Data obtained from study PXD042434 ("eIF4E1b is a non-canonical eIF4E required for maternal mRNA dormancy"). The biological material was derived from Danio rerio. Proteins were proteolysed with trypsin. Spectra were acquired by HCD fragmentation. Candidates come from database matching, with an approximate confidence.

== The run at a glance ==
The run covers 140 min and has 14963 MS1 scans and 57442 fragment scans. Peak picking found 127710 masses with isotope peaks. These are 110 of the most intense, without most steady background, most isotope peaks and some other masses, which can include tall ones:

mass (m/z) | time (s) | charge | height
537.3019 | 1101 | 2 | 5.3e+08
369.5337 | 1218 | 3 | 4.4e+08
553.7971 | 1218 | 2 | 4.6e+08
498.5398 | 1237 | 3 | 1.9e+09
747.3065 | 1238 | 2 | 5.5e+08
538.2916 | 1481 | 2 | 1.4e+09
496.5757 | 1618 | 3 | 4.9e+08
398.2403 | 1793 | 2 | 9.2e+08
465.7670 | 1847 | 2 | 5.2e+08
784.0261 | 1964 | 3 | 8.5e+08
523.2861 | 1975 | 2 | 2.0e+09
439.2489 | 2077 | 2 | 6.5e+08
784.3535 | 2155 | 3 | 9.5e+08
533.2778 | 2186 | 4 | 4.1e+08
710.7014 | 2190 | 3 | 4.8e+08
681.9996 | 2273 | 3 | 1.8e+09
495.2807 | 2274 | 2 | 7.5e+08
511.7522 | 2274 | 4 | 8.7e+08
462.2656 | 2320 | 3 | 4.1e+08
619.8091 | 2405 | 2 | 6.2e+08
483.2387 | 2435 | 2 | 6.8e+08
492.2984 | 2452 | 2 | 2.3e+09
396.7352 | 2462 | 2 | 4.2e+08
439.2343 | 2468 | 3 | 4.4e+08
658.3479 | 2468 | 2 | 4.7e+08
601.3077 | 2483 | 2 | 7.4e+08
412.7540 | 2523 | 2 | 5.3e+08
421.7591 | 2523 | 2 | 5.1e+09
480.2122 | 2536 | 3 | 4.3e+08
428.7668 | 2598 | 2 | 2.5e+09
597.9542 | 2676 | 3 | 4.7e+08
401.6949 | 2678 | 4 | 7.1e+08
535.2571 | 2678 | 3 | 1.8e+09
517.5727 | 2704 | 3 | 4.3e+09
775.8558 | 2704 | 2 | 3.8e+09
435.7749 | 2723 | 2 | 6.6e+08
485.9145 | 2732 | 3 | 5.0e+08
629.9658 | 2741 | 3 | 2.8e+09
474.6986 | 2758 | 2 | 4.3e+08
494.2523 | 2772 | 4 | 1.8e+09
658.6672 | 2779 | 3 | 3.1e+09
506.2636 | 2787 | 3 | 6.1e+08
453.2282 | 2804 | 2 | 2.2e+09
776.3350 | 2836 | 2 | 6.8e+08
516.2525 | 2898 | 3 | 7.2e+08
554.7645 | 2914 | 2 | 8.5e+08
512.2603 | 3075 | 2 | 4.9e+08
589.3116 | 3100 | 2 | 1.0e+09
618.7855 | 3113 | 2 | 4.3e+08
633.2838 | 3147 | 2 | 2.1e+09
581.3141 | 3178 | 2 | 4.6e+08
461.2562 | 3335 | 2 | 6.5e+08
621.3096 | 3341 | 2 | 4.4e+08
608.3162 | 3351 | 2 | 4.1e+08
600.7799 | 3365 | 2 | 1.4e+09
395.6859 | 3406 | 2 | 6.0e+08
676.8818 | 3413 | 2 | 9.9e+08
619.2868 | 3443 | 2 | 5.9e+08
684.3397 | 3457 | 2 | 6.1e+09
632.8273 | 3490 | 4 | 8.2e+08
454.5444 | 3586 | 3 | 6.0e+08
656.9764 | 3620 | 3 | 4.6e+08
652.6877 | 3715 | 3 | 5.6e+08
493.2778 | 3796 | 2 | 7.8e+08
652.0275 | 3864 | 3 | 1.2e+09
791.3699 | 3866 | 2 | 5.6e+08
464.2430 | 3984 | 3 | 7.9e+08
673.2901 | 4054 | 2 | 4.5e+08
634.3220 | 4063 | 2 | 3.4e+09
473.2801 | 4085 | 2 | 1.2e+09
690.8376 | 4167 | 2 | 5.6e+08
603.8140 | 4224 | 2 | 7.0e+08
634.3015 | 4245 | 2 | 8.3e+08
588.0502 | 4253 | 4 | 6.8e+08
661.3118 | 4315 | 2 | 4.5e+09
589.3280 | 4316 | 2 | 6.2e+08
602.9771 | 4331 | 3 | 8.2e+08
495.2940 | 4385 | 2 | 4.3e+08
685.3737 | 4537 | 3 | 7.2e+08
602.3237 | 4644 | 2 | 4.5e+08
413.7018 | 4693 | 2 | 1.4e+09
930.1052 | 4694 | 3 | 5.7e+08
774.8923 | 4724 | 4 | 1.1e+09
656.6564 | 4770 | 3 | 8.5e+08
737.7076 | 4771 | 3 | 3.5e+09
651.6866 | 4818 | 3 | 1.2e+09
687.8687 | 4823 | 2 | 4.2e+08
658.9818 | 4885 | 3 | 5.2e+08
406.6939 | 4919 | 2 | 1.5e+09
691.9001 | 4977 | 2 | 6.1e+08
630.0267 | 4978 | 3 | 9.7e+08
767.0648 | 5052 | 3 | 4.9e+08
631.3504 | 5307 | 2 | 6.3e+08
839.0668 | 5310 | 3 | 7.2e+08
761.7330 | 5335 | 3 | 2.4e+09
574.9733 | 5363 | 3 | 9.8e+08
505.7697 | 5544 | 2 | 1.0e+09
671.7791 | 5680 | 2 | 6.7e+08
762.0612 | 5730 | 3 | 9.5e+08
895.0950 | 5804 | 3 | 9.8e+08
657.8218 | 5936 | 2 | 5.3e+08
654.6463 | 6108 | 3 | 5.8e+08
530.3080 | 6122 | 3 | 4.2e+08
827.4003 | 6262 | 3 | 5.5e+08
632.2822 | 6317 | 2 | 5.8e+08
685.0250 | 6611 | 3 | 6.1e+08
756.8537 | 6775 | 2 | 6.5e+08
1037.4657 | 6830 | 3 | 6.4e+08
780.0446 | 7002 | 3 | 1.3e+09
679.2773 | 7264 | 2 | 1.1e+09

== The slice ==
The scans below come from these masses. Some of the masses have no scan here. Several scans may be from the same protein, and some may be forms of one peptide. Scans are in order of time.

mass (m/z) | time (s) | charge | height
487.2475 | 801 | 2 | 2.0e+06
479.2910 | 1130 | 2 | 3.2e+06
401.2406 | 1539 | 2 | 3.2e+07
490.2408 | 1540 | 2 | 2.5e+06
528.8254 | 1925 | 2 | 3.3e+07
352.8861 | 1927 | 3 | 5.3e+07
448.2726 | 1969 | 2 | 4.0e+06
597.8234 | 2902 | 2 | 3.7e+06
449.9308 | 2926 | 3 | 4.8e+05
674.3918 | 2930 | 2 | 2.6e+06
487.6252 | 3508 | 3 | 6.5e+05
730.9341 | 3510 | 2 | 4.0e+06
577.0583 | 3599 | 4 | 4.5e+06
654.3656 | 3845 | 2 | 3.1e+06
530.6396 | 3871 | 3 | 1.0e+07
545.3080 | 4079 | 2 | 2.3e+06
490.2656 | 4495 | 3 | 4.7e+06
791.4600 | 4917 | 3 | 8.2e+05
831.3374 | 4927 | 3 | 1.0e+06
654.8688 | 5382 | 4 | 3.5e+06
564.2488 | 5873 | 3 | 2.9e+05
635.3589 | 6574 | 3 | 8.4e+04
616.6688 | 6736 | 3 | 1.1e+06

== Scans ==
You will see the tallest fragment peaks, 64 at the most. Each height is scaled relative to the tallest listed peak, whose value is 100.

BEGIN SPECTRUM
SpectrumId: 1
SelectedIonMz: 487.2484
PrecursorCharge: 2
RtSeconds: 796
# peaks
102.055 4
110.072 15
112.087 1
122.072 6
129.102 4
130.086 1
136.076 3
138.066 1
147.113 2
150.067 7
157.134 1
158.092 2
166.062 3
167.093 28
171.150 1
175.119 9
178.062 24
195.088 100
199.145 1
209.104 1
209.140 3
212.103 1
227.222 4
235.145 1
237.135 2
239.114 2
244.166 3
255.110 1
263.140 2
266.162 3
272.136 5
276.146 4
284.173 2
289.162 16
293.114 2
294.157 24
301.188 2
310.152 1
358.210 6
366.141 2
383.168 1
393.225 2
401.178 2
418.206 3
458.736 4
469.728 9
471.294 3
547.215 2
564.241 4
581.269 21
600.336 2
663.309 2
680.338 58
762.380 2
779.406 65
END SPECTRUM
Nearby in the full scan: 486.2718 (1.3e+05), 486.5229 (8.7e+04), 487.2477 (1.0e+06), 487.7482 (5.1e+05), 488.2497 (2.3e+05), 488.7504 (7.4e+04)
Peak labels: 175.12: y1, 289.16: y2, 418.21: y3, 581.27: y4, 680.34: y5, 779.41: y6, 458.74: y7++, 195.09: b2, 294.16: b3, 393.23: b4, 158.09: y1-NH3, 272.14: y2-NH3, 401.18: y3-NH3, 564.24: y4-NH3, 663.31: y5-NH3, 762.38: y6-NH3, 276.15: b3-H2O, 167.09: a2, 266.16: a3, 171.15: internal VV-CO, 199.15: internal VV, 209.14: internal HV-CO, 235.15: internal VY-CO, 237.14: internal HV, 263.14: internal VY, 293.11: internal YE, 102.06: immonium E, 110.07: immonium H, 112.09: immonium R-NH3, 136.08: immonium Y
Interpretation: GHVVYENR
Match confidence: secure, 99%
From: Zona pellucida sperm-binding protein 4 (si:zfos-1505d6.3, F1QNI8)

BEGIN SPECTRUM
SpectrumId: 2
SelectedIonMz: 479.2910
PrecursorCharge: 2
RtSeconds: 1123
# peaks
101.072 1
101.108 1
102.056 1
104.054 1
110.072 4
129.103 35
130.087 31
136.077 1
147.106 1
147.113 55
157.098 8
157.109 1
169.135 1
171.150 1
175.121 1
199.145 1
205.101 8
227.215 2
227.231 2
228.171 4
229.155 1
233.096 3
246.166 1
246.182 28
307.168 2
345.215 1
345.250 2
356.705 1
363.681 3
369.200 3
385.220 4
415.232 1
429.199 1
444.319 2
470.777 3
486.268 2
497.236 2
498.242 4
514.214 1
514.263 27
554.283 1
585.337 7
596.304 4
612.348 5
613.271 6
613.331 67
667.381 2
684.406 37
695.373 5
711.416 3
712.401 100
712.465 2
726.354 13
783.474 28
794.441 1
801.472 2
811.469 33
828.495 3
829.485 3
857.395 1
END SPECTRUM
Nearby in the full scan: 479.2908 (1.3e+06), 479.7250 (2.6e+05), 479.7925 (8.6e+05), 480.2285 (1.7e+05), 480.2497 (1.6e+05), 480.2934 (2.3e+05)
Peak labels: 147.11: y1, 246.18: y2, 345.25: y3, 444.32: y4, 801.47: y7, 385.22: b3, 514.26: b4, 613.33: b5, 307.17: b5++, 712.40: b6, 356.71: b6++, 811.47: b7, 129.10: y1-H2O, 130.09: y1-NH3, 228.17: y2-H2O, 229.16: y2-NH3, 497.24: b4-NH3, 596.30: b5-NH3, 695.37: b6-NH3, 794.44: b7-NH3, 486.27: a4, 585.34: a5, 684.41: a6, 783.47: a7, 470.78: prec-NH3++, 171.15: internal VV-CO, 199.15: internal VV, 101.11: immonium K, 102.06: immonium E
Interpretation: RVEEVVVK
Match confidence: secure, 99%
From: Zona pellucida sperm-binding protein 4 (si:zfos-1505d6.3, F1QNI8)

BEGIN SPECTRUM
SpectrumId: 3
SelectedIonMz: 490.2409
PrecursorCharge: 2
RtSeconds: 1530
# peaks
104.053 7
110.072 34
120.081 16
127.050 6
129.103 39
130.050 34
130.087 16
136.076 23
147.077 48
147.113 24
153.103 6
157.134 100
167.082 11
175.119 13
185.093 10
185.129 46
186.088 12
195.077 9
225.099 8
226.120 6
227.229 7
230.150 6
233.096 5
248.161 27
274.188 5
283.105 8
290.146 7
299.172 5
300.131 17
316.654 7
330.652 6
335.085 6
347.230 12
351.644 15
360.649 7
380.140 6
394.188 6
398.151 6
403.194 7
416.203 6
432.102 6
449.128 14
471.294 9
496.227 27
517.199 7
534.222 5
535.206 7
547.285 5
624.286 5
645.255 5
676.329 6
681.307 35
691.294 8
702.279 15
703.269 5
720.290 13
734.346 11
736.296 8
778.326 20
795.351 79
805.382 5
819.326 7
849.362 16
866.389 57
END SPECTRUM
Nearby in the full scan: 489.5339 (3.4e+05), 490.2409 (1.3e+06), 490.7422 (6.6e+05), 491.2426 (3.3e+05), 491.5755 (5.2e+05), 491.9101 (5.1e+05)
Peak labels: 147.11: y1, 248.16: y2, 347.23: y3, 496.23: y4, 624.29: y5, 681.31: y6, 795.35: y7, 866.39: y8, 185.13: b2, 299.17: b3, 129.10: y1-H2O, 130.09: y1-NH3, 230.15: y2-H2O, 778.33: y7-NH3, 849.36: y8-NH3, 157.13: a2, 186.09: internal AN, 300.13: internal NGQ, 335.09: internal GQC[+45.9877], 449.13: internal NGQC[+45.9877]
Interpretation: LANGQC[+45.9877]VTK
Match confidence: probable, 90%
From: Zona pellucida sperm-binding protein 4 (si:zfos-1505d6.3, F1QNI8)

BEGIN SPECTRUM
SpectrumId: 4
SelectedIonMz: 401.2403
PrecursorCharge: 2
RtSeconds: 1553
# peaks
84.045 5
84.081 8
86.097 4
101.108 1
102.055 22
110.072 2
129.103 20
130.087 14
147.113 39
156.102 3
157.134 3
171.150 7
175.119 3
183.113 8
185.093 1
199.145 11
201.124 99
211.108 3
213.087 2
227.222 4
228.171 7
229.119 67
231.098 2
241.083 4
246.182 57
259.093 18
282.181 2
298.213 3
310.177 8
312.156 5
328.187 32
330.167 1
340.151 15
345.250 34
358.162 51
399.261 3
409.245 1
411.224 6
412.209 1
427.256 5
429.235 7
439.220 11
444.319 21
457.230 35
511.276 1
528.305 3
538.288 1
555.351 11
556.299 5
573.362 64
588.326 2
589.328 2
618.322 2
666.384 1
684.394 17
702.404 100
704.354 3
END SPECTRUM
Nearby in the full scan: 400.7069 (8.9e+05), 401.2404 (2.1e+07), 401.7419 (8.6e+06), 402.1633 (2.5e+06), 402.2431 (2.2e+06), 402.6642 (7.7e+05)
Compared with scan 2, the neutral mass is about 156.10 Da lighter. Shared peaks include scan 2's y1, y2, y3 and y4. Shifted by that mass: scan 2's b3 to 229.12 (b2 here), b4 to 358.16 (b3 here), b5 to 457.23 (b4 here), b6 to 556.30 (b5 here).
Peak labels: 147.11: y1, 246.18: y2, 345.25: y3, 444.32: y4, 573.36: y5, 702.40: y6, 229.12: b2, 358.16: b3, 457.23: b4, 556.30: b5, 129.10: y1-H2O, 130.09: y1-NH3, 228.17: y2-H2O, 555.35: y5-H2O, 684.39: y6-H2O, 211.11: b2-H2O, 340.15: b3-H2O, 439.22: b4-H2O, 538.29: b5-H2O, 201.12: a2, 330.17: a3, 429.24: a4, 528.31: a5, 171.15: internal VV-CO, 199.15: internal VV, 231.10: internal EE-CO, 241.08: internal EE-H2O, 259.09: internal EE, 298.21: internal VVV, 310.18: internal EVV-H2O, 328.19: internal EVV, 427.26: internal EVVV, 84.05: immonium E-H2O, 84.08: immonium K-NH3, 101.11: immonium K, 102.06: immonium E
Interpretation: VEEVVVK
Match confidence: secure, 99%
From: Zona pellucida sperm-binding protein 4 (si:zfos-1505d6.3, F1QNI8)

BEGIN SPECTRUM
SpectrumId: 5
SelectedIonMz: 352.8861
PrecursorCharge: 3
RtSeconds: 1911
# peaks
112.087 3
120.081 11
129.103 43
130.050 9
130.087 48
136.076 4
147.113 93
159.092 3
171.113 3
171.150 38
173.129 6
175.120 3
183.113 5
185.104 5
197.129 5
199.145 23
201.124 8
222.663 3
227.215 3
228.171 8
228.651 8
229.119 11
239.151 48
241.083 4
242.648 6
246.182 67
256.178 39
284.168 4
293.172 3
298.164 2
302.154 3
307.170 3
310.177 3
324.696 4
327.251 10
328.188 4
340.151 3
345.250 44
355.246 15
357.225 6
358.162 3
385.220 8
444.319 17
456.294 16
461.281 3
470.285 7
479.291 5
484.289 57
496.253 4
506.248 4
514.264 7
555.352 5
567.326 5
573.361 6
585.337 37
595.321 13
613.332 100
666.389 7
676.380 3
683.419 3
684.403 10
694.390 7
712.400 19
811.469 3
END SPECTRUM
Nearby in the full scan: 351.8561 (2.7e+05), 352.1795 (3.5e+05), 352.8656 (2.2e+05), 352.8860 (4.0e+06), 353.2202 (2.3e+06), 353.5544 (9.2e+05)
Relative to scan 2, this peptide measures about 99.07 Da heavier. The peaks in common include scan 2's y1, y2, y3 and y4. Moved by the same mass: that scan's b3 to 484.29 (b4 here), b4 to 613.33 (b5 here), b5 to 712.40 (b6 here), b6 to 811.47 (b7 here).
Peak labels: 147.11: y1, 246.18: y2, 345.25: y3, 173.13: y3++, 444.32: y4, 222.66: y4++, 573.36: y5, 479.29: y8++, 256.18: b2, 355.25: b3, 484.29: b4, 242.65: b4++, 613.33: b5, 307.17: b5++, 712.40: b6, 811.47: b7, 129.10: y1-H2O, 130.09: y1-NH3, 228.17: y2-H2O, 555.35: y5-H2O, 470.29: y8-H2O++, 239.15: b2-NH3, 120.08: b2-NH3++, 595.32: b5-H2O, 298.16: b5-H2O++, 694.39: b6-H2O, 327.25: a3, 456.29: a4, 585.34: a5, 684.40: a6, 171.15: internal VV-CO, 199.15: internal VV, 201.12: internal VE-CO, 229.12: internal VE, 310.18: internal EVV-H2O, 328.19: internal EVV, 340.15: internal VEE-H2O, 358.16: internal VEE, 385.22: internal RVE, 514.26: internal RVEE, 112.09: immonium R-NH3
Interpretation: VRVEEVVVK
Match confidence: secure, 99%
From: Zona pellucida sperm-binding protein 4 (si:zfos-1505d6.3, F1QNI8)

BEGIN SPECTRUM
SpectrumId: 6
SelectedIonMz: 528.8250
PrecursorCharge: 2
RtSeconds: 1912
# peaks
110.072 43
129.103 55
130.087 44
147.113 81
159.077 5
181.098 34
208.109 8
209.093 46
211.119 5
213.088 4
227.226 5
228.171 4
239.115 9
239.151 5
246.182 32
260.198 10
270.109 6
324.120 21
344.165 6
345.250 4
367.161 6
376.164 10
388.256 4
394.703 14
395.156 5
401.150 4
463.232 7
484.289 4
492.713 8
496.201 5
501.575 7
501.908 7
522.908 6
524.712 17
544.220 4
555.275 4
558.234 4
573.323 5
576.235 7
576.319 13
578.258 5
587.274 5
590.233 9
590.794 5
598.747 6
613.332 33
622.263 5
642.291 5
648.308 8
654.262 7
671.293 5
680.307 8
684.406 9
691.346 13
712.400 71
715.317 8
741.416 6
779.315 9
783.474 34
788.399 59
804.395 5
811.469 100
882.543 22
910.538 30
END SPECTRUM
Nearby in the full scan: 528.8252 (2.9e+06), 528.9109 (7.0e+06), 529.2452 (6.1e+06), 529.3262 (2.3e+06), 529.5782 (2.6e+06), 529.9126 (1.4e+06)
The same neutral mass as scan 5, at another charge and at about the same time. Recurring here: that scan's b4, b5, b6, b7, y1, y2 and y3.
Peak labels: 147.11: y1, 246.18: y2, 345.25: y3, 484.29: b4, 613.33: b5, 712.40: b6, 811.47: b7, 910.54: b8, 129.10: y1-H2O, 130.09: y1-NH3, 228.17: y2-H2O, 239.15: b2-NH3, 684.41: a6, 783.47: a7, 882.54: a8
Interpretation: VRVEEVVVK
Match confidence: secure, 99%
From: Zona pellucida sperm-binding protein 4 (si:zfos-1505d6.3, F1QNI8)

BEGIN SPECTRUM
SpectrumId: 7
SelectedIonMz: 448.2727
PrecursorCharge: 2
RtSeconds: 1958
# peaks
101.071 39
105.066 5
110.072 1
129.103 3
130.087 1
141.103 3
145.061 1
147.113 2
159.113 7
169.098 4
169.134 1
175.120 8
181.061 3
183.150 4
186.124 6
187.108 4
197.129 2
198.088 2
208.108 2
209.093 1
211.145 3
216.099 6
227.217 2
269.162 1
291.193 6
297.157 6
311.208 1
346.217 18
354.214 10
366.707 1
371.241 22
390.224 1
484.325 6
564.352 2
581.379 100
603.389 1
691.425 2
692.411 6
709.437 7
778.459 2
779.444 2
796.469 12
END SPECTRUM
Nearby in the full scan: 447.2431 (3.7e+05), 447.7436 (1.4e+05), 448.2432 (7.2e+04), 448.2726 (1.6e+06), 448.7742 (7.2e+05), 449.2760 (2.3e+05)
Peak labels: 175.12: y1, 371.24: y3, 484.33: y4, 581.38: y5, 291.19: y5++, 709.44: y6, 796.47: y7, 187.11: b2, 354.21: y3-NH3, 564.35: y5-NH3, 692.41: y6-NH3, 778.46: y7-H2O, 779.44: y7-NH3, 390.22: y7-NH3++, 169.10: b2-H2O, 297.16: b3-H2O, 159.11: a2, 169.13: internal PV-CO, 183.15: internal PL-CO, 197.13: internal PV, 198.09: internal SQ-H2O, 211.15: internal PL, 216.10: internal SQ, 101.07: immonium Q
Interpretation: VSQPLPVR
Match confidence: secure, 99%
From: Zona pellucida sperm-binding protein 4 (si:zfos-1505d6.3, F1QNI8)

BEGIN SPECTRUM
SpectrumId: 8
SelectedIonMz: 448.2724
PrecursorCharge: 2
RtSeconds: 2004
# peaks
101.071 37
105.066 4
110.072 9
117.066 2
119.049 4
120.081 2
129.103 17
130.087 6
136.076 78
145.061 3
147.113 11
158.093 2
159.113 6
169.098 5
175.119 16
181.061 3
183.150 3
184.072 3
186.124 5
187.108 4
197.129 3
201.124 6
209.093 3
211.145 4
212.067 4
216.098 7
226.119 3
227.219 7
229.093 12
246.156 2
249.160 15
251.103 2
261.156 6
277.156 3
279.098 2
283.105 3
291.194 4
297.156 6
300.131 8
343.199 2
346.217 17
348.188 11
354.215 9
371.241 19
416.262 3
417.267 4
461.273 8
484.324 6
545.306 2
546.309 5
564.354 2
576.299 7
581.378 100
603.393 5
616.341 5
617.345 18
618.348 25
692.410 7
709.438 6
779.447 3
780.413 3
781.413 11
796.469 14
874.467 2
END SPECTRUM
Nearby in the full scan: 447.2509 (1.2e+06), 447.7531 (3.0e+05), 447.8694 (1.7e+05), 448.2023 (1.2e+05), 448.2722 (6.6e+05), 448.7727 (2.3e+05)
Same precursor as scan 7. Shared peaks include scan 7's b2, y1, y3, y4, y5, y5++, y6 and y7.
Peak labels: 175.12: y1, 371.24: y3, 484.32: y4, 581.38: y5, 291.19: y5++, 709.44: y6, 796.47: y7, 187.11: b2, 158.09: y1-NH3, 354.22: y3-NH3, 564.35: y5-NH3, 692.41: y6-NH3, 779.45: y7-NH3, 169.10: b2-H2O, 297.16: b3-H2O, 159.11: a2, 101.07: immonium Q
Interpretation: VSQPLPVR
Match confidence: secure, 99%
From: Zona pellucida sperm-binding protein 4 (si:zfos-1505d6.3, F1QNI8)

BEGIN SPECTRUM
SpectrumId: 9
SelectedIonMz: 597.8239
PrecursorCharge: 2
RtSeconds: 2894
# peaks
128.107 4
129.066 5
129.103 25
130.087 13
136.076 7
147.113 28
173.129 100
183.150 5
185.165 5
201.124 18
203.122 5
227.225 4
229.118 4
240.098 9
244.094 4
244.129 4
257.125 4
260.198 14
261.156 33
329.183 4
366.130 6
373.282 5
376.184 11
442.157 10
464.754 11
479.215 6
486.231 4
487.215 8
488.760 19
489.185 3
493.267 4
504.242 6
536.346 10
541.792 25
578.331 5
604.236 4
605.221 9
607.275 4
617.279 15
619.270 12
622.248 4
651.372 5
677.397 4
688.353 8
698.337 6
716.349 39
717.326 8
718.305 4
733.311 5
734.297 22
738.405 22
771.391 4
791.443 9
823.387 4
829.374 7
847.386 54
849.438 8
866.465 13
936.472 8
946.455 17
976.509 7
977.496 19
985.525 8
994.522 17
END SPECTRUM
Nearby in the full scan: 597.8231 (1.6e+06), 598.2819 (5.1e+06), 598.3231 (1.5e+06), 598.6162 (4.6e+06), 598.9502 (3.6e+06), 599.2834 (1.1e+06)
Peak labels: 147.11: y1, 260.20: y2, 373.28: y3, 536.35: y4, 651.37: y5, 738.41: y6, 866.47: y7, 994.52: y8, 201.12: b2, 329.18: b3, 129.10: y1-H2O, 130.09: y1-NH3, 849.44: y7-NH3, 976.51: y8-H2O, 977.50: y8-NH3, 488.76: y8-H2O++, 173.13: a2, 257.13: internal QQ, 366.13: internal SDY, 479.22: internal SDYL, 136.08: immonium Y
Interpretation: TVQQSDYLIK
Match confidence: secure, 99%
From: Zona pellucida sperm-binding protein 4 (si:zfos-1505d6.3, F1QNI8)

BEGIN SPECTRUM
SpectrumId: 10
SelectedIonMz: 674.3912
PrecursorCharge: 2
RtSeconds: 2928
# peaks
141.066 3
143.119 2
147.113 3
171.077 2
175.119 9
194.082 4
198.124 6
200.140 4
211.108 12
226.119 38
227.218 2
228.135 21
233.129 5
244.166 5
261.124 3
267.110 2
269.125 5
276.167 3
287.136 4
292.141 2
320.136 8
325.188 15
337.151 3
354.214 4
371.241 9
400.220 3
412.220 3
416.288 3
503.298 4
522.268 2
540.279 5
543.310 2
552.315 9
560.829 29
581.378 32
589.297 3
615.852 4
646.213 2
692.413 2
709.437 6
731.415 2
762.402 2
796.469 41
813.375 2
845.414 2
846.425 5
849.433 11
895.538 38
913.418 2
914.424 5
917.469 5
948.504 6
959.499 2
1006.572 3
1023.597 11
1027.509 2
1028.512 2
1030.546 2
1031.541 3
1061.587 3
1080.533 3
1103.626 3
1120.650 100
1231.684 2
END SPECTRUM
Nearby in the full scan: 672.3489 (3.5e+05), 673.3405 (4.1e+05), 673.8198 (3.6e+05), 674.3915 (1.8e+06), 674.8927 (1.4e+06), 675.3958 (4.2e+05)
Relative to scan 7, this peptide measures about 452.24 Da heavier. Recurring here: scan 7's y1, y3, y5, y6 and y7.
Peak labels: 175.12: y1, 371.24: y3, 581.38: y5, 709.44: y6, 796.47: y7, 895.54: y8, 1023.60: y9, 1120.65: y10, 560.83: y10++, 228.14: b2, 325.19: b3, 552.32: b5, 354.21: y3-NH3, 692.41: y6-NH3, 1006.57: y9-NH3, 503.30: y9-H2O++, 1103.63: y10-NH3, 1231.68: y11-NH3, 615.85: y11-H2O++, 211.11: b2-NH3, 200.14: a2, 198.12: internal QP-CO, 226.12: internal QP, 412.22: internal PQVS, 540.28: internal PQVSQ
Interpretation: VQPQVSQPLPVR
Match confidence: secure, 99%
From: Zona pellucida sperm-binding protein 4 (si:zfos-1505d6.3, F1QNI8)

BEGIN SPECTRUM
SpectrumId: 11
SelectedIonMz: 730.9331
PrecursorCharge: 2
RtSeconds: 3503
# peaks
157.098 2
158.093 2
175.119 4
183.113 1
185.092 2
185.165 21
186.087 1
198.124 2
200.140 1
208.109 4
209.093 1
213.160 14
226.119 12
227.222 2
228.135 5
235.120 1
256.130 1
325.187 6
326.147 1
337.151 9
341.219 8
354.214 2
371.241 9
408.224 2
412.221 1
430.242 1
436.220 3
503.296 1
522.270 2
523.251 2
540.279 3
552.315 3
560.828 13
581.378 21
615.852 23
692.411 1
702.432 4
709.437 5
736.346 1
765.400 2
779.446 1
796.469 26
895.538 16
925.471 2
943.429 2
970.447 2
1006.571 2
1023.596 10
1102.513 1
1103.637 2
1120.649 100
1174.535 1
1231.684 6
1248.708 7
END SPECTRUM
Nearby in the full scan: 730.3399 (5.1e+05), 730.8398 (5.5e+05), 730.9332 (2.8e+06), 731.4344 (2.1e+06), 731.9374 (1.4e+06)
Relative to scan 10, the neutral mass is about 113.08 Da heavier. Recurring here: scan 10's y3, y5, y6, y7, y8, y9, y10 and y10++. Shifted by that mass: that scan's b2 to 341.22 (b3 here).
Peak labels: 175.12: y1, 371.24: y3, 581.38: y5, 709.44: y6, 796.47: y7, 895.54: y8, 1023.60: y9, 1120.65: y10, 560.83: y10++, 1248.71: y11, 213.16: b2, 341.22: b3, 158.09: y1-NH3, 354.21: y3-NH3, 692.41: y6-NH3, 779.45: y7-NH3, 1006.57: y9-NH3, 503.30: y9-H2O++, 552.32: y10-NH3++, 1231.68: y11-NH3, 615.85: y11-H2O++, 185.17: a2, 198.12: internal QP-CO, 200.14: internal VQ-CO, 226.12: internal QP, 228.14: internal VQ, 325.19: internal VQP, 412.22: internal PQVS, 540.28: internal PQVSQ
Interpretation: IVQPQVSQPLPVR
Match confidence: secure, 99%
From: Zona pellucida sperm-binding protein 4 (si:zfos-1505d6.3, F1QNI8)

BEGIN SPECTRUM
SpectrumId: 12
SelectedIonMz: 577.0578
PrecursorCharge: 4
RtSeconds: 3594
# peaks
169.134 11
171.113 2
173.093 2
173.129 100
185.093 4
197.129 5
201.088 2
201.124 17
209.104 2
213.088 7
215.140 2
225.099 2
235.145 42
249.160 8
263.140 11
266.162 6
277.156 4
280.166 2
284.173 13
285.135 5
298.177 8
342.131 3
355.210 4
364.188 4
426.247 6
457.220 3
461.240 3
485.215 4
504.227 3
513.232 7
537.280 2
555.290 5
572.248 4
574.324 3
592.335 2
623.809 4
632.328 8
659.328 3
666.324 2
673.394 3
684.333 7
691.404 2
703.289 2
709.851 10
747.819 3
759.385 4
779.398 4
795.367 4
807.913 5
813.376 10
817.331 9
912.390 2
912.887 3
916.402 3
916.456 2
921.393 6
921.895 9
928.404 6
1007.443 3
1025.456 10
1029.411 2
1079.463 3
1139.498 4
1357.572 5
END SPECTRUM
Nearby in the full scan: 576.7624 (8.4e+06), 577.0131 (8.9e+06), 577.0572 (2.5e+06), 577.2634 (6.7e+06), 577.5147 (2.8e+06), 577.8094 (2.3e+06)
Peak labels: 284.17: y2, 632.33: y5, 779.40: y6, 916.46: y7, 623.81: y11++, 659.33: y12++, 709.85: y13++, 759.39: y14++, 807.91: y15++, 277.16: b2, 592.34: b5, 691.40: b6, 266.16: y2-H2O, 461.24: b4-H2O, 574.32: b5-H2O, 673.39: b6-H2O, 249.16: a2
Interpretation: YLTTLVPVTASSGVHFPNHHK
Match confidence: secure, 99%
From: Zona pellucida sperm-binding protein 4 (si:zfos-1505d6.3, F1QNI8)
Looks chimeric with: SLYVAEFHSMNPDEEEAAHK [z=4] - 201.12: b2, 355.21: y3, 364.19: b3, 426.25: y4, 555.29: y5, 684.33: y6, 813.38: y7, 928.40: y8, 1025.46: y9, 1139.50: y10, 1357.57: y12

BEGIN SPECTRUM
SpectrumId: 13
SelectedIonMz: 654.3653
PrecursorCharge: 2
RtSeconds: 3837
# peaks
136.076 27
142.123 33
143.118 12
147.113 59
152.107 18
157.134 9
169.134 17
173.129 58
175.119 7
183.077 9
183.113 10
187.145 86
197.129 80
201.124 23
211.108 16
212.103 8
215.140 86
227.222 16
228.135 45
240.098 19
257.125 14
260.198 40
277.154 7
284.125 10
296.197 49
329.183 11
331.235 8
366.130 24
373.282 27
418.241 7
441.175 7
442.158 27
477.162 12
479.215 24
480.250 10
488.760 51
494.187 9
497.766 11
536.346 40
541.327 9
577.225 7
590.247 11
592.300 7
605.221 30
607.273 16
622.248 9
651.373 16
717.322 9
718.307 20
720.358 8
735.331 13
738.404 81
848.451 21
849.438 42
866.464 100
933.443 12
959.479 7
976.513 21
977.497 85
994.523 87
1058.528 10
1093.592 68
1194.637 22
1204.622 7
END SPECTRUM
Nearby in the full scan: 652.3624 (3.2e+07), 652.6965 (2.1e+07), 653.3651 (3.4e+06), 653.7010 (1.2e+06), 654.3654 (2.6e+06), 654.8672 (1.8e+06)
Compared with scan 9, the neutral mass is about 113.08 Da heavier. Recurring here: that scan's y1, y2, y3, y4, y5, y6, y7 and y8.
Peak labels: 147.11: y1, 260.20: y2, 373.28: y3, 536.35: y4, 651.37: y5, 738.40: y6, 866.46: y7, 994.52: y8, 497.77: y8++, 1093.59: y9, 1194.64: y10, 215.14: b2, 848.45: y7-H2O, 849.44: y7-NH3, 976.51: y8-H2O, 977.50: y8-NH3, 488.76: y8-H2O++, 197.13: b2-H2O, 296.20: b3-H2O, 187.15: a2, 173.13: internal TV-CO, 183.11: internal TV-H2O, 201.12: internal TV, 228.14: internal VQ, 257.13: internal QQ, 277.15: internal YL, 329.18: internal TVQ, 366.13: internal SDY, 479.22: internal SDYL, 494.19: internal QSDY, 136.08: immonium Y
Interpretation: LTVQQSDYLIK
Match confidence: secure, 99%
From: Zona pellucida sperm-binding protein 4 (si:zfos-1505d6.3, F1QNI8)

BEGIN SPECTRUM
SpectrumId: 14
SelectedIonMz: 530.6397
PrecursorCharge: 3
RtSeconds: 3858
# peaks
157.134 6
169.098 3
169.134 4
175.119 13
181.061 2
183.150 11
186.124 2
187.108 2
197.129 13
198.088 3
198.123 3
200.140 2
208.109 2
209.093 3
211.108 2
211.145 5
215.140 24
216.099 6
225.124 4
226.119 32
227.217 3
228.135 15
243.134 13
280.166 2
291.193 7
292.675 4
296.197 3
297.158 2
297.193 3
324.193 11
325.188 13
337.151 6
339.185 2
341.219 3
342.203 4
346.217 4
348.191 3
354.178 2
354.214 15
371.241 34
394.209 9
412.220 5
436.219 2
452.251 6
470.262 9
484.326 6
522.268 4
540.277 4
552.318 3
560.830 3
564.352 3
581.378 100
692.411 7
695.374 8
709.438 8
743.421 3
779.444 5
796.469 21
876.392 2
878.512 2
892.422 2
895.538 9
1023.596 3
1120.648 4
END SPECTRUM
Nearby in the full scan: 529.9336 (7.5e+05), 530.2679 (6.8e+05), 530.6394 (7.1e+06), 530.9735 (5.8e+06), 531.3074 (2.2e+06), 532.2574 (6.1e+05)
Against scan 11, this peptide measures about 129.05 Da heavier. Shared peaks include scan 11's y3, y5, y6, y7, y8, y9, y10 and y10++. Moved by the same mass: that scan's b2 to 342.20 (b3 here), b3 to 470.26 (b4 here).
Peak labels: 175.12: y1, 371.24: y3, 186.12: y3++, 484.33: y4, 581.38: y5, 291.19: y5++, 709.44: y6, 796.47: y7, 895.54: y8, 1023.60: y9, 1120.65: y10, 560.83: y10++, 243.13: b2, 342.20: b3, 470.26: b4, 695.37: b6, 354.21: y3-NH3, 564.35: y5-NH3, 692.41: y6-NH3, 779.44: y7-NH3, 878.51: y8-NH3, 552.32: y10-NH3++, 225.12: b2-H2O, 324.19: b3-H2O, 452.25: b4-H2O, 215.14: a2, 169.10: internal VS-H2O, 169.13: internal PV-CO, 183.15: internal PL-CO, 187.11: internal VS, 197.13: internal PV, 198.09: internal SQ-H2O, 198.12: internal QP-CO, 200.14: internal VQ-CO, 211.15: internal PL, 216.10: internal SQ, 226.12: internal QP, 228.14: internal VQ, 325.19: internal VQP, 341.22: internal IVQ, 354.18: internal QPQ, 412.22: internal PQVS, 540.28: internal PQVSQ
Interpretation: EIVQPQVSQPLPVR
Match confidence: secure, 99%
From: Zona pellucida sperm-binding protein 4 (si:zfos-1505d6.3, F1QNI8)

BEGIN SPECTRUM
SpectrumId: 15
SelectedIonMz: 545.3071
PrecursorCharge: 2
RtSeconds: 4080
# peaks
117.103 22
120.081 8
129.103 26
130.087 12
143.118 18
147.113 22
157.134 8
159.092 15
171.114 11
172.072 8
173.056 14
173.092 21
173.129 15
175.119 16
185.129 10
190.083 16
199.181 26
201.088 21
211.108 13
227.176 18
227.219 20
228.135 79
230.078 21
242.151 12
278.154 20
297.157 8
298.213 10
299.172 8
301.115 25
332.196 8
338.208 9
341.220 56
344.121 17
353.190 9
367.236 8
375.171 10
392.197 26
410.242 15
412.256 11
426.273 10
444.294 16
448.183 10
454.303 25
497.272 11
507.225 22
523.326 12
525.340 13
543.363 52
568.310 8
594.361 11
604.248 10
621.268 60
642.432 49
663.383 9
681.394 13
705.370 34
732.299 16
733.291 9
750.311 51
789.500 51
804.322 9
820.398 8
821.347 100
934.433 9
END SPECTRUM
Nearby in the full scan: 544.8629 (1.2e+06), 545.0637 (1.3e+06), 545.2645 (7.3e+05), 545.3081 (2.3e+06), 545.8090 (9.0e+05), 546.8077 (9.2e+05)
Peak labels: 175.12: y1, 444.29: y4, 543.36: y5, 642.43: y6, 789.50: y7, 173.06: b2, 301.12: b3, 448.18: b4, 120.08: immonium F
Interpretation: DGQFVVVVAR
Match confidence: secure, 99%
From: Zona pellucida sperm-binding protein 4 (si:zfos-1505d6.3, F1QNI8)

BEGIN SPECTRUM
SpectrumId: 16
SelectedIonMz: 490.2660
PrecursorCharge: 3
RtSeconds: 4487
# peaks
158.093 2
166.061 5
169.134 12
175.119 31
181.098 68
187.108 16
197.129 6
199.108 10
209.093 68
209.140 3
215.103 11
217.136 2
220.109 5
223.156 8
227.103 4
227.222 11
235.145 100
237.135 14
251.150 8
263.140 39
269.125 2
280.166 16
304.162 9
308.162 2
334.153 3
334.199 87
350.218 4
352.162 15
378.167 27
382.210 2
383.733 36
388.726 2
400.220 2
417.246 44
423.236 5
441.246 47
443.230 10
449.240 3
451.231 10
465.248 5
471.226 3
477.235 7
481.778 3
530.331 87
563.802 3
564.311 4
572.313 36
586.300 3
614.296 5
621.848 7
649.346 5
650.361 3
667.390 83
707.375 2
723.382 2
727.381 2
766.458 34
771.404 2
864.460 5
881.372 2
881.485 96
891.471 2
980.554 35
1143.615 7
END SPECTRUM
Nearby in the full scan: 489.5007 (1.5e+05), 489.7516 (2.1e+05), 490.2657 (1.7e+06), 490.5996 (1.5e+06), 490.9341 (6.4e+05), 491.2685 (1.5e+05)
Peak labels: 175.12: y1, 304.16: y2, 417.25: y3, 530.33: y4, 667.39: y5, 334.20: y5++, 766.46: y6, 383.73: y6++, 881.49: y7, 441.25: y7++, 980.55: y8, 1143.62: y9, 572.31: y9++, 621.85: y10++, 227.10: b2, 158.09: y1-NH3, 400.22: y3-NH3, 650.36: y5-NH3, 864.46: y7-NH3, 481.78: y8-H2O++, 563.80: y9-NH3++, 209.09: b2-H2O, 308.16: b3-H2O, 471.23: b4-H2O, 199.11: a2, 169.13: internal PV-CO, 187.11: internal VD-CO, 197.13: internal PV, 209.14: internal VH-CO, 215.10: internal VD, 223.16: internal HI-CO, 235.15: internal VY-CO, 237.14: internal VH, 251.15: internal HI, 263.14: internal VY, 350.22: internal VHI, 352.16: internal DVH, 378.17: internal YVD, 451.23: internal VDVH, 465.25: internal DVHI, 477.24: internal VYVD
Interpretation: EPVYVDVHILER
Match confidence: secure, 99%
From: Zona pellucida sperm-binding protein 4 (si:zfos-1505d6.3, F1QNI8)

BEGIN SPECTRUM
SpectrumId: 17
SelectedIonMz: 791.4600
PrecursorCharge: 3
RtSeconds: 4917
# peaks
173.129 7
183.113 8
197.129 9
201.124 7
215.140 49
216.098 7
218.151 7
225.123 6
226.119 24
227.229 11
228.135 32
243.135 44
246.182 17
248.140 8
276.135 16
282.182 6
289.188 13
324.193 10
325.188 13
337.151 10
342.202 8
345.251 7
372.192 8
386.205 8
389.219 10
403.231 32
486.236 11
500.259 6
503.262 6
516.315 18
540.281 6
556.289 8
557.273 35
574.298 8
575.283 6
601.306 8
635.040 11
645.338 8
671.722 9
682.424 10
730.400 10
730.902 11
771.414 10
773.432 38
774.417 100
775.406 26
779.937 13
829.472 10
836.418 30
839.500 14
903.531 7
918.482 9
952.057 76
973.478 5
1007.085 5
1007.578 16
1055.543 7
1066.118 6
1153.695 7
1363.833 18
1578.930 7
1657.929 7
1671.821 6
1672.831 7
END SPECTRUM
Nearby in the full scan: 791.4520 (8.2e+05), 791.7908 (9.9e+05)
Relative to scan 14, this peptide measures about 782.46 Da heavier. Recurring here: scan 14's b2 and b3. Shifted by that mass, divided by the ion's charge: scan 14's y3 to 1153.70 (y10 here), y5 to 1363.83 (y12 here), y5++ to 682.42 (y12++ here), y7 to 1578.93 (y14 here), y10++ to 952.06 (y17++ here).
Peak labels: 246.18: y2, 345.25: y3, 173.13: y3++, 1153.70: y10, 1363.83: y12, 682.42: y12++, 1578.93: y14, 839.50: y15++, 903.53: y16++, 952.06: y17++, 243.14: b2, 342.20: b3, 1007.09: y18-H2O++, 1007.58: y18-NH3++, 225.12: b2-H2O, 324.19: b3-H2O, 215.14: a2, 325.19: internal VQP, 540.28: internal PQVSQ
Interpretation: EIVQPQVSQPLPVRVEEVVVK
Match confidence: secure, 99%
From: Zona pellucida sperm-binding protein 4 (si:zfos-1505d6.3, F1QNI8)

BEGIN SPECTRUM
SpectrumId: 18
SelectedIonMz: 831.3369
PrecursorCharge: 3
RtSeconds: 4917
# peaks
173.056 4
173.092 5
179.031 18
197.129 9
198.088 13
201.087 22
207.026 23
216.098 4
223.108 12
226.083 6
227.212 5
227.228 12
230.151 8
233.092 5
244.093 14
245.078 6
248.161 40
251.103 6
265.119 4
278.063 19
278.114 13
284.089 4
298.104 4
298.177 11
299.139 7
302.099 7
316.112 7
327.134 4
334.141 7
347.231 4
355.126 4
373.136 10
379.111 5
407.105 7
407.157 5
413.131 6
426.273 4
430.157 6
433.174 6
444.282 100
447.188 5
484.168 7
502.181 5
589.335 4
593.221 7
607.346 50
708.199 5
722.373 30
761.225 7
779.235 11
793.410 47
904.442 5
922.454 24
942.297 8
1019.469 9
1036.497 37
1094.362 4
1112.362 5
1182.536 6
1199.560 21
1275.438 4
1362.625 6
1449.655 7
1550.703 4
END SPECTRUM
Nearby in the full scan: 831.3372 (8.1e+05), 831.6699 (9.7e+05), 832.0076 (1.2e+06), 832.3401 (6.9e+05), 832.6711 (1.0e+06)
Peak labels: 248.16: y2, 347.23: y3, 444.28: y4, 607.35: y5, 722.37: y6, 793.41: y7, 922.45: y8, 1036.50: y9, 1199.56: y10, 1362.63: y11, 1449.66: y12, 1550.70: y13, 207.03: b2, 278.06: b3, 407.11: b4, 708.20: b7, 779.24: b8, 942.30: b9, 230.15: y2-H2O, 426.27: y4-H2O, 589.34: y5-H2O, 904.44: y8-H2O, 1019.47: y9-NH3, 1182.54: y10-NH3, 761.23: b8-H2O, 1112.36: b11-H2O, 1275.44: b12-H2O, 179.03: a2, 379.11: a4, 173.06: internal GD, 173.09: internal AE-CO, 197.13: internal PV, 201.09: internal AE, 216.10: internal NE-CO, 223.11: internal SY-CO, 226.08: internal NE-H2O, 233.09: internal SY-H2O, 244.09: internal NE, 245.08: internal DE, 251.10: internal SY, 265.12: internal YT, 278.11: internal YN, 284.09: internal EGD-H2O, 298.10: internal DEA-H2O, 298.18: internal PVT, 299.14: internal YY-CO, 302.10: internal EGD, 316.11: internal DEA, 327.13: internal YY, 373.14: internal AEGD, 407.16: internal YNE, 430.16: internal NEAD, 447.19: internal ADYP
Interpretation: GC[+45.9877]AEGDEAYTSYYNEADYPVTK
Match confidence: probable, 90%
From: Zona pellucida sperm-binding protein 4 (si:zfos-1505d6.3, F1QNI8)

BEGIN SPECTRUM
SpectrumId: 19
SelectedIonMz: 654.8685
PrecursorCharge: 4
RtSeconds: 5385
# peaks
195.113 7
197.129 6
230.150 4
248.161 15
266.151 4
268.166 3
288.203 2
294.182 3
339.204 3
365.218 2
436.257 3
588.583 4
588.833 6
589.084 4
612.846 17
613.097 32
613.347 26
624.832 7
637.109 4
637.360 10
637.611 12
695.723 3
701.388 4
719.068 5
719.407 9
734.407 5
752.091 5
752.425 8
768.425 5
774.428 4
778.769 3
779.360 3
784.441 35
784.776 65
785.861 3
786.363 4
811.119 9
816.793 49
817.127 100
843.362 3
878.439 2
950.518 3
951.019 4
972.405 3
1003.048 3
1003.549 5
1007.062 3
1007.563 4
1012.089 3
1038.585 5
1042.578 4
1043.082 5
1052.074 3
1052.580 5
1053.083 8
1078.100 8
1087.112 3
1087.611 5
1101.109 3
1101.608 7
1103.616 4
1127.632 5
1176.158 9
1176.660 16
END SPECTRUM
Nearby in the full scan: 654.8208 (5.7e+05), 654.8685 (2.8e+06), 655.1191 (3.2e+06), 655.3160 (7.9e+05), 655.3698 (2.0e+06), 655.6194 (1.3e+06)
Peak labels: 248.16: y2, 624.83: y11++, 950.52: y17++, 1007.06: y18++, 1042.58: y19++, 1078.10: y20++, 719.07: y20+++, 1127.63: y21++, 752.09: y21+++, 1176.16: y22++, 784.44: y22+++, 588.58: y22++++, 816.79: y23+++, 612.85: y23++++, 637.11: y24++++, 266.15: b3, 230.15: y2-H2O, 268.17: internal PVA, 294.18: internal PPV, 339.20: internal PVAA, 365.22: internal PPVA, 436.26: internal PPVAA, 588.83: y22++++ isotope, 589.08: y22++++ 2nd isotope, 613.10: y23++++ isotope, 613.35: y23++++ 2nd isotope, 637.36: y24++++ isotope, 637.61: y24++++ 2nd isotope, 719.41: y20+++ isotope, 752.43: y21+++ isotope, 784.78: y22+++ isotope, 817.13: y23+++ isotope, 951.02: y17++ isotope, 1007.56: y18++ isotope, 1043.08: y19++ isotope, 1176.66: y22++ isotope
Interpretation: APPPVAALGPLRVELRLANGQC[+45.9877]VTK
Match confidence: probable, 90%
From: Zona pellucida sperm-binding protein 4 (si:zfos-1505d6.3, F1QNI8)

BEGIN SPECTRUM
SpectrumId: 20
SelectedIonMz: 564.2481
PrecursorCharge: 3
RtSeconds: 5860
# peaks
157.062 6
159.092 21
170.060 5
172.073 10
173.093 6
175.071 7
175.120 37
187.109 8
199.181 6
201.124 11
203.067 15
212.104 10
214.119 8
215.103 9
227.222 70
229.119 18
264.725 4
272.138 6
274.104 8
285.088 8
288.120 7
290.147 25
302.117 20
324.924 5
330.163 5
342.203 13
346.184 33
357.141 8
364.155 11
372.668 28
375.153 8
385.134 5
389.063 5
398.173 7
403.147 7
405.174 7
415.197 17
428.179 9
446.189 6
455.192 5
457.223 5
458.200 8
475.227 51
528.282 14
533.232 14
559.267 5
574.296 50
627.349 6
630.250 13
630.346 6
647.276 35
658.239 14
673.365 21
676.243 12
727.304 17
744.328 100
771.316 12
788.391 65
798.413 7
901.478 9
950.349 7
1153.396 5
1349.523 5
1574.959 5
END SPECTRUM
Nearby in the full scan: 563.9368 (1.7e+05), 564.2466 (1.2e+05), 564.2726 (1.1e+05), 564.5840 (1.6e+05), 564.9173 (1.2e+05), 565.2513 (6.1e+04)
Peak labels: 175.12: y1, 290.15: y2, 405.17: y3, 533.23: y4, 647.28: y5, 744.33: y6, 372.67: y6++, 950.35: y8, 302.12: b2, 415.20: b3, 528.28: b4, 627.35: b5, 798.41: b7, 272.14: y2-H2O, 630.25: y5-NH3, 727.30: y6-NH3, 364.16: y6-NH3++, 342.20: internal DLL, 455.19: internal PNQD, 159.09: immonium W
Interpretation: WDLLVNGC[+45.9877]PNQDDR
Match confidence: probable, 90%
From: Zona pellucida sperm-binding protein 4 (si:zfos-1505d6.3, F1QNI8)

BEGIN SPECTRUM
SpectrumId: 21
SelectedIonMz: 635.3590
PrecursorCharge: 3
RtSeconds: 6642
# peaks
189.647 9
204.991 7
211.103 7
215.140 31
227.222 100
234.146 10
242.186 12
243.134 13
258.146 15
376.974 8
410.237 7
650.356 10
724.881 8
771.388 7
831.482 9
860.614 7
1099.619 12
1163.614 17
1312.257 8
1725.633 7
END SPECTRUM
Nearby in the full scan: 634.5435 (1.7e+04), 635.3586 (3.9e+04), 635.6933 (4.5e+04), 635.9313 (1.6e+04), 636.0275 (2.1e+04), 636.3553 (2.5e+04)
Peak labels: none
Interpretation: unassigned

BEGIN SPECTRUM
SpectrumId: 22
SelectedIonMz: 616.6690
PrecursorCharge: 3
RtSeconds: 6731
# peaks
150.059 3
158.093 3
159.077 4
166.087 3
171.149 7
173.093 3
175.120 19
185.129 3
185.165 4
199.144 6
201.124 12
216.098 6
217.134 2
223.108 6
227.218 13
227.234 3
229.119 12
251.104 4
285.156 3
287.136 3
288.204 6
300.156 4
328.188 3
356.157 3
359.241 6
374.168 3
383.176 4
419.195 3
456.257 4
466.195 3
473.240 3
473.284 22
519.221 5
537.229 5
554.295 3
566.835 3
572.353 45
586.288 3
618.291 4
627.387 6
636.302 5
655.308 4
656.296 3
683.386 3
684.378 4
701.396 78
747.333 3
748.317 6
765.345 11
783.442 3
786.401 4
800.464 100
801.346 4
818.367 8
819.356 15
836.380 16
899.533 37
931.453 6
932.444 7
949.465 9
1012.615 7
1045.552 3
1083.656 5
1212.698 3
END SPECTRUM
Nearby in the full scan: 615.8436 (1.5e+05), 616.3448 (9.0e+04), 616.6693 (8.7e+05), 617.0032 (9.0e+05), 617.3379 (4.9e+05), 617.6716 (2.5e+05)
Peak labels: 175.12: y1, 288.20: y2, 359.24: y3, 473.28: y4, 572.35: y5, 701.40: y6, 800.46: y7, 899.53: y8, 1012.62: y9, 1083.66: y10, 1212.70: y11, 251.10: b2, 466.20: b4, 537.23: b5, 636.30: b6, 765.35: b7, 836.38: b8, 949.47: b9, 158.09: y1-NH3, 456.26: y4-NH3, 683.39: y6-H2O, 783.44: y7-NH3, 519.22: b5-H2O, 618.29: b6-H2O, 747.33: b7-H2O, 748.32: b7-NH3, 818.37: b8-H2O, 819.36: b8-NH3, 931.45: b9-H2O, 932.44: b9-NH3, 223.11: a2, 171.15: internal VV-CO, 173.09: internal TA, 185.13: internal AL, 199.14: internal VV, 201.12: internal VE-CO, 216.10: internal NT, 229.12: internal VE, 285.16: internal VNA, 287.14: internal NTA, 300.16: internal AVE, 328.19: internal VVE, 374.17: internal SNTA
Interpretation: YSNTAVEALVVEVNAIR
Match confidence: secure, 99%
From: Zona pellucida sperm-binding protein 4 (si:zfos-1505d6.3, F1QNI8)

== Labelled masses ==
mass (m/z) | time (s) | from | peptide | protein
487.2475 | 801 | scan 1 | GHVVYENR | Zona pellucida sperm-binding protein 4 (F1QNI8)
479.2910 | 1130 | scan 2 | RVEEVVVK | Zona pellucida sperm-binding protein 4 (F1QNI8)
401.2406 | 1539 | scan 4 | VEEVVVK | Zona pellucida sperm-binding protein 4 (F1QNI8)
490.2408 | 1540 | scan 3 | LANGQC[+45.9877]VTK | Zona pellucida sperm-binding protein 4 (F1QNI8)
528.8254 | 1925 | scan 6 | VRVEEVVVK | Zona pellucida sperm-binding protein 4 (F1QNI8)
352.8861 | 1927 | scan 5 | VRVEEVVVK | Zona pellucida sperm-binding protein 4 (F1QNI8)
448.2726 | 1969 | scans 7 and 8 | VSQPLPVR | Zona pellucida sperm-binding protein 4 (F1QNI8)
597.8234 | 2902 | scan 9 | TVQQSDYLIK | Zona pellucida sperm-binding protein 4 (F1QNI8)
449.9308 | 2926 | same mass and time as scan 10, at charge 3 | VQPQVSQPLPVR | Zona pellucida sperm-binding protein 4 (F1QNI8)
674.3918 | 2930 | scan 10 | VQPQVSQPLPVR | Zona pellucida sperm-binding protein 4 (F1QNI8)
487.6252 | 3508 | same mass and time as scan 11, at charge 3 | IVQPQVSQPLPVR | Zona pellucida sperm-binding protein 4 (F1QNI8)
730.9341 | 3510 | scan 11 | IVQPQVSQPLPVR | Zona pellucida sperm-binding protein 4 (F1QNI8)
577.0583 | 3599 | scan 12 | YLTTLVPVTASSGVHFPNHHK | Zona pellucida sperm-binding protein 4 (F1QNI8)
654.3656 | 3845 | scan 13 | LTVQQSDYLIK | Zona pellucida sperm-binding protein 4 (F1QNI8)
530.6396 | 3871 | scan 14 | EIVQPQVSQPLPVR | Zona pellucida sperm-binding protein 4 (F1QNI8)
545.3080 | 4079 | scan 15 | DGQFVVVVAR | Zona pellucida sperm-binding protein 4 (F1QNI8)
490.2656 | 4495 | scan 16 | EPVYVDVHILER | Zona pellucida sperm-binding protein 4 (F1QNI8)
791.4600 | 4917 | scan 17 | EIVQPQVSQPLPVRVEEVVVK | Zona pellucida sperm-binding protein 4 (F1QNI8)
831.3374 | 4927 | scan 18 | GC[+45.9877]AEGDEAYTSYYNEADYPVTK | Zona pellucida sperm-binding protein 4 (F1QNI8)
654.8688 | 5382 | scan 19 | APPPVAALGPLRVELRLANGQC[+45.9877]VTK | Zona pellucida sperm-binding protein 4 (F1QNI8)
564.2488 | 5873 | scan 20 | WDLLVNGC[+45.9877]PNQDDR | Zona pellucida sperm-binding protein 4 (F1QNI8)
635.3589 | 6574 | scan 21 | unknown | -
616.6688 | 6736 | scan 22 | YSNTAVEALVVEVNAIR | Zona pellucida sperm-binding protein 4 (F1QNI8)

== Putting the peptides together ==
- Scans 1, 2, 3, 4, 5, 6, 7, 8, 9, 10, 11, 12, 13, 14, 15, 16, 17, 18, 19, 20 and 22: 19 peptides of Zona pellucida sperm-binding protein 4 (si:zfos-1505d6.3, F1QNI8). These scans cover residues 45-76, 128-137, 187-194, 223-286, 290-301 and 327-361 of its 432 residues.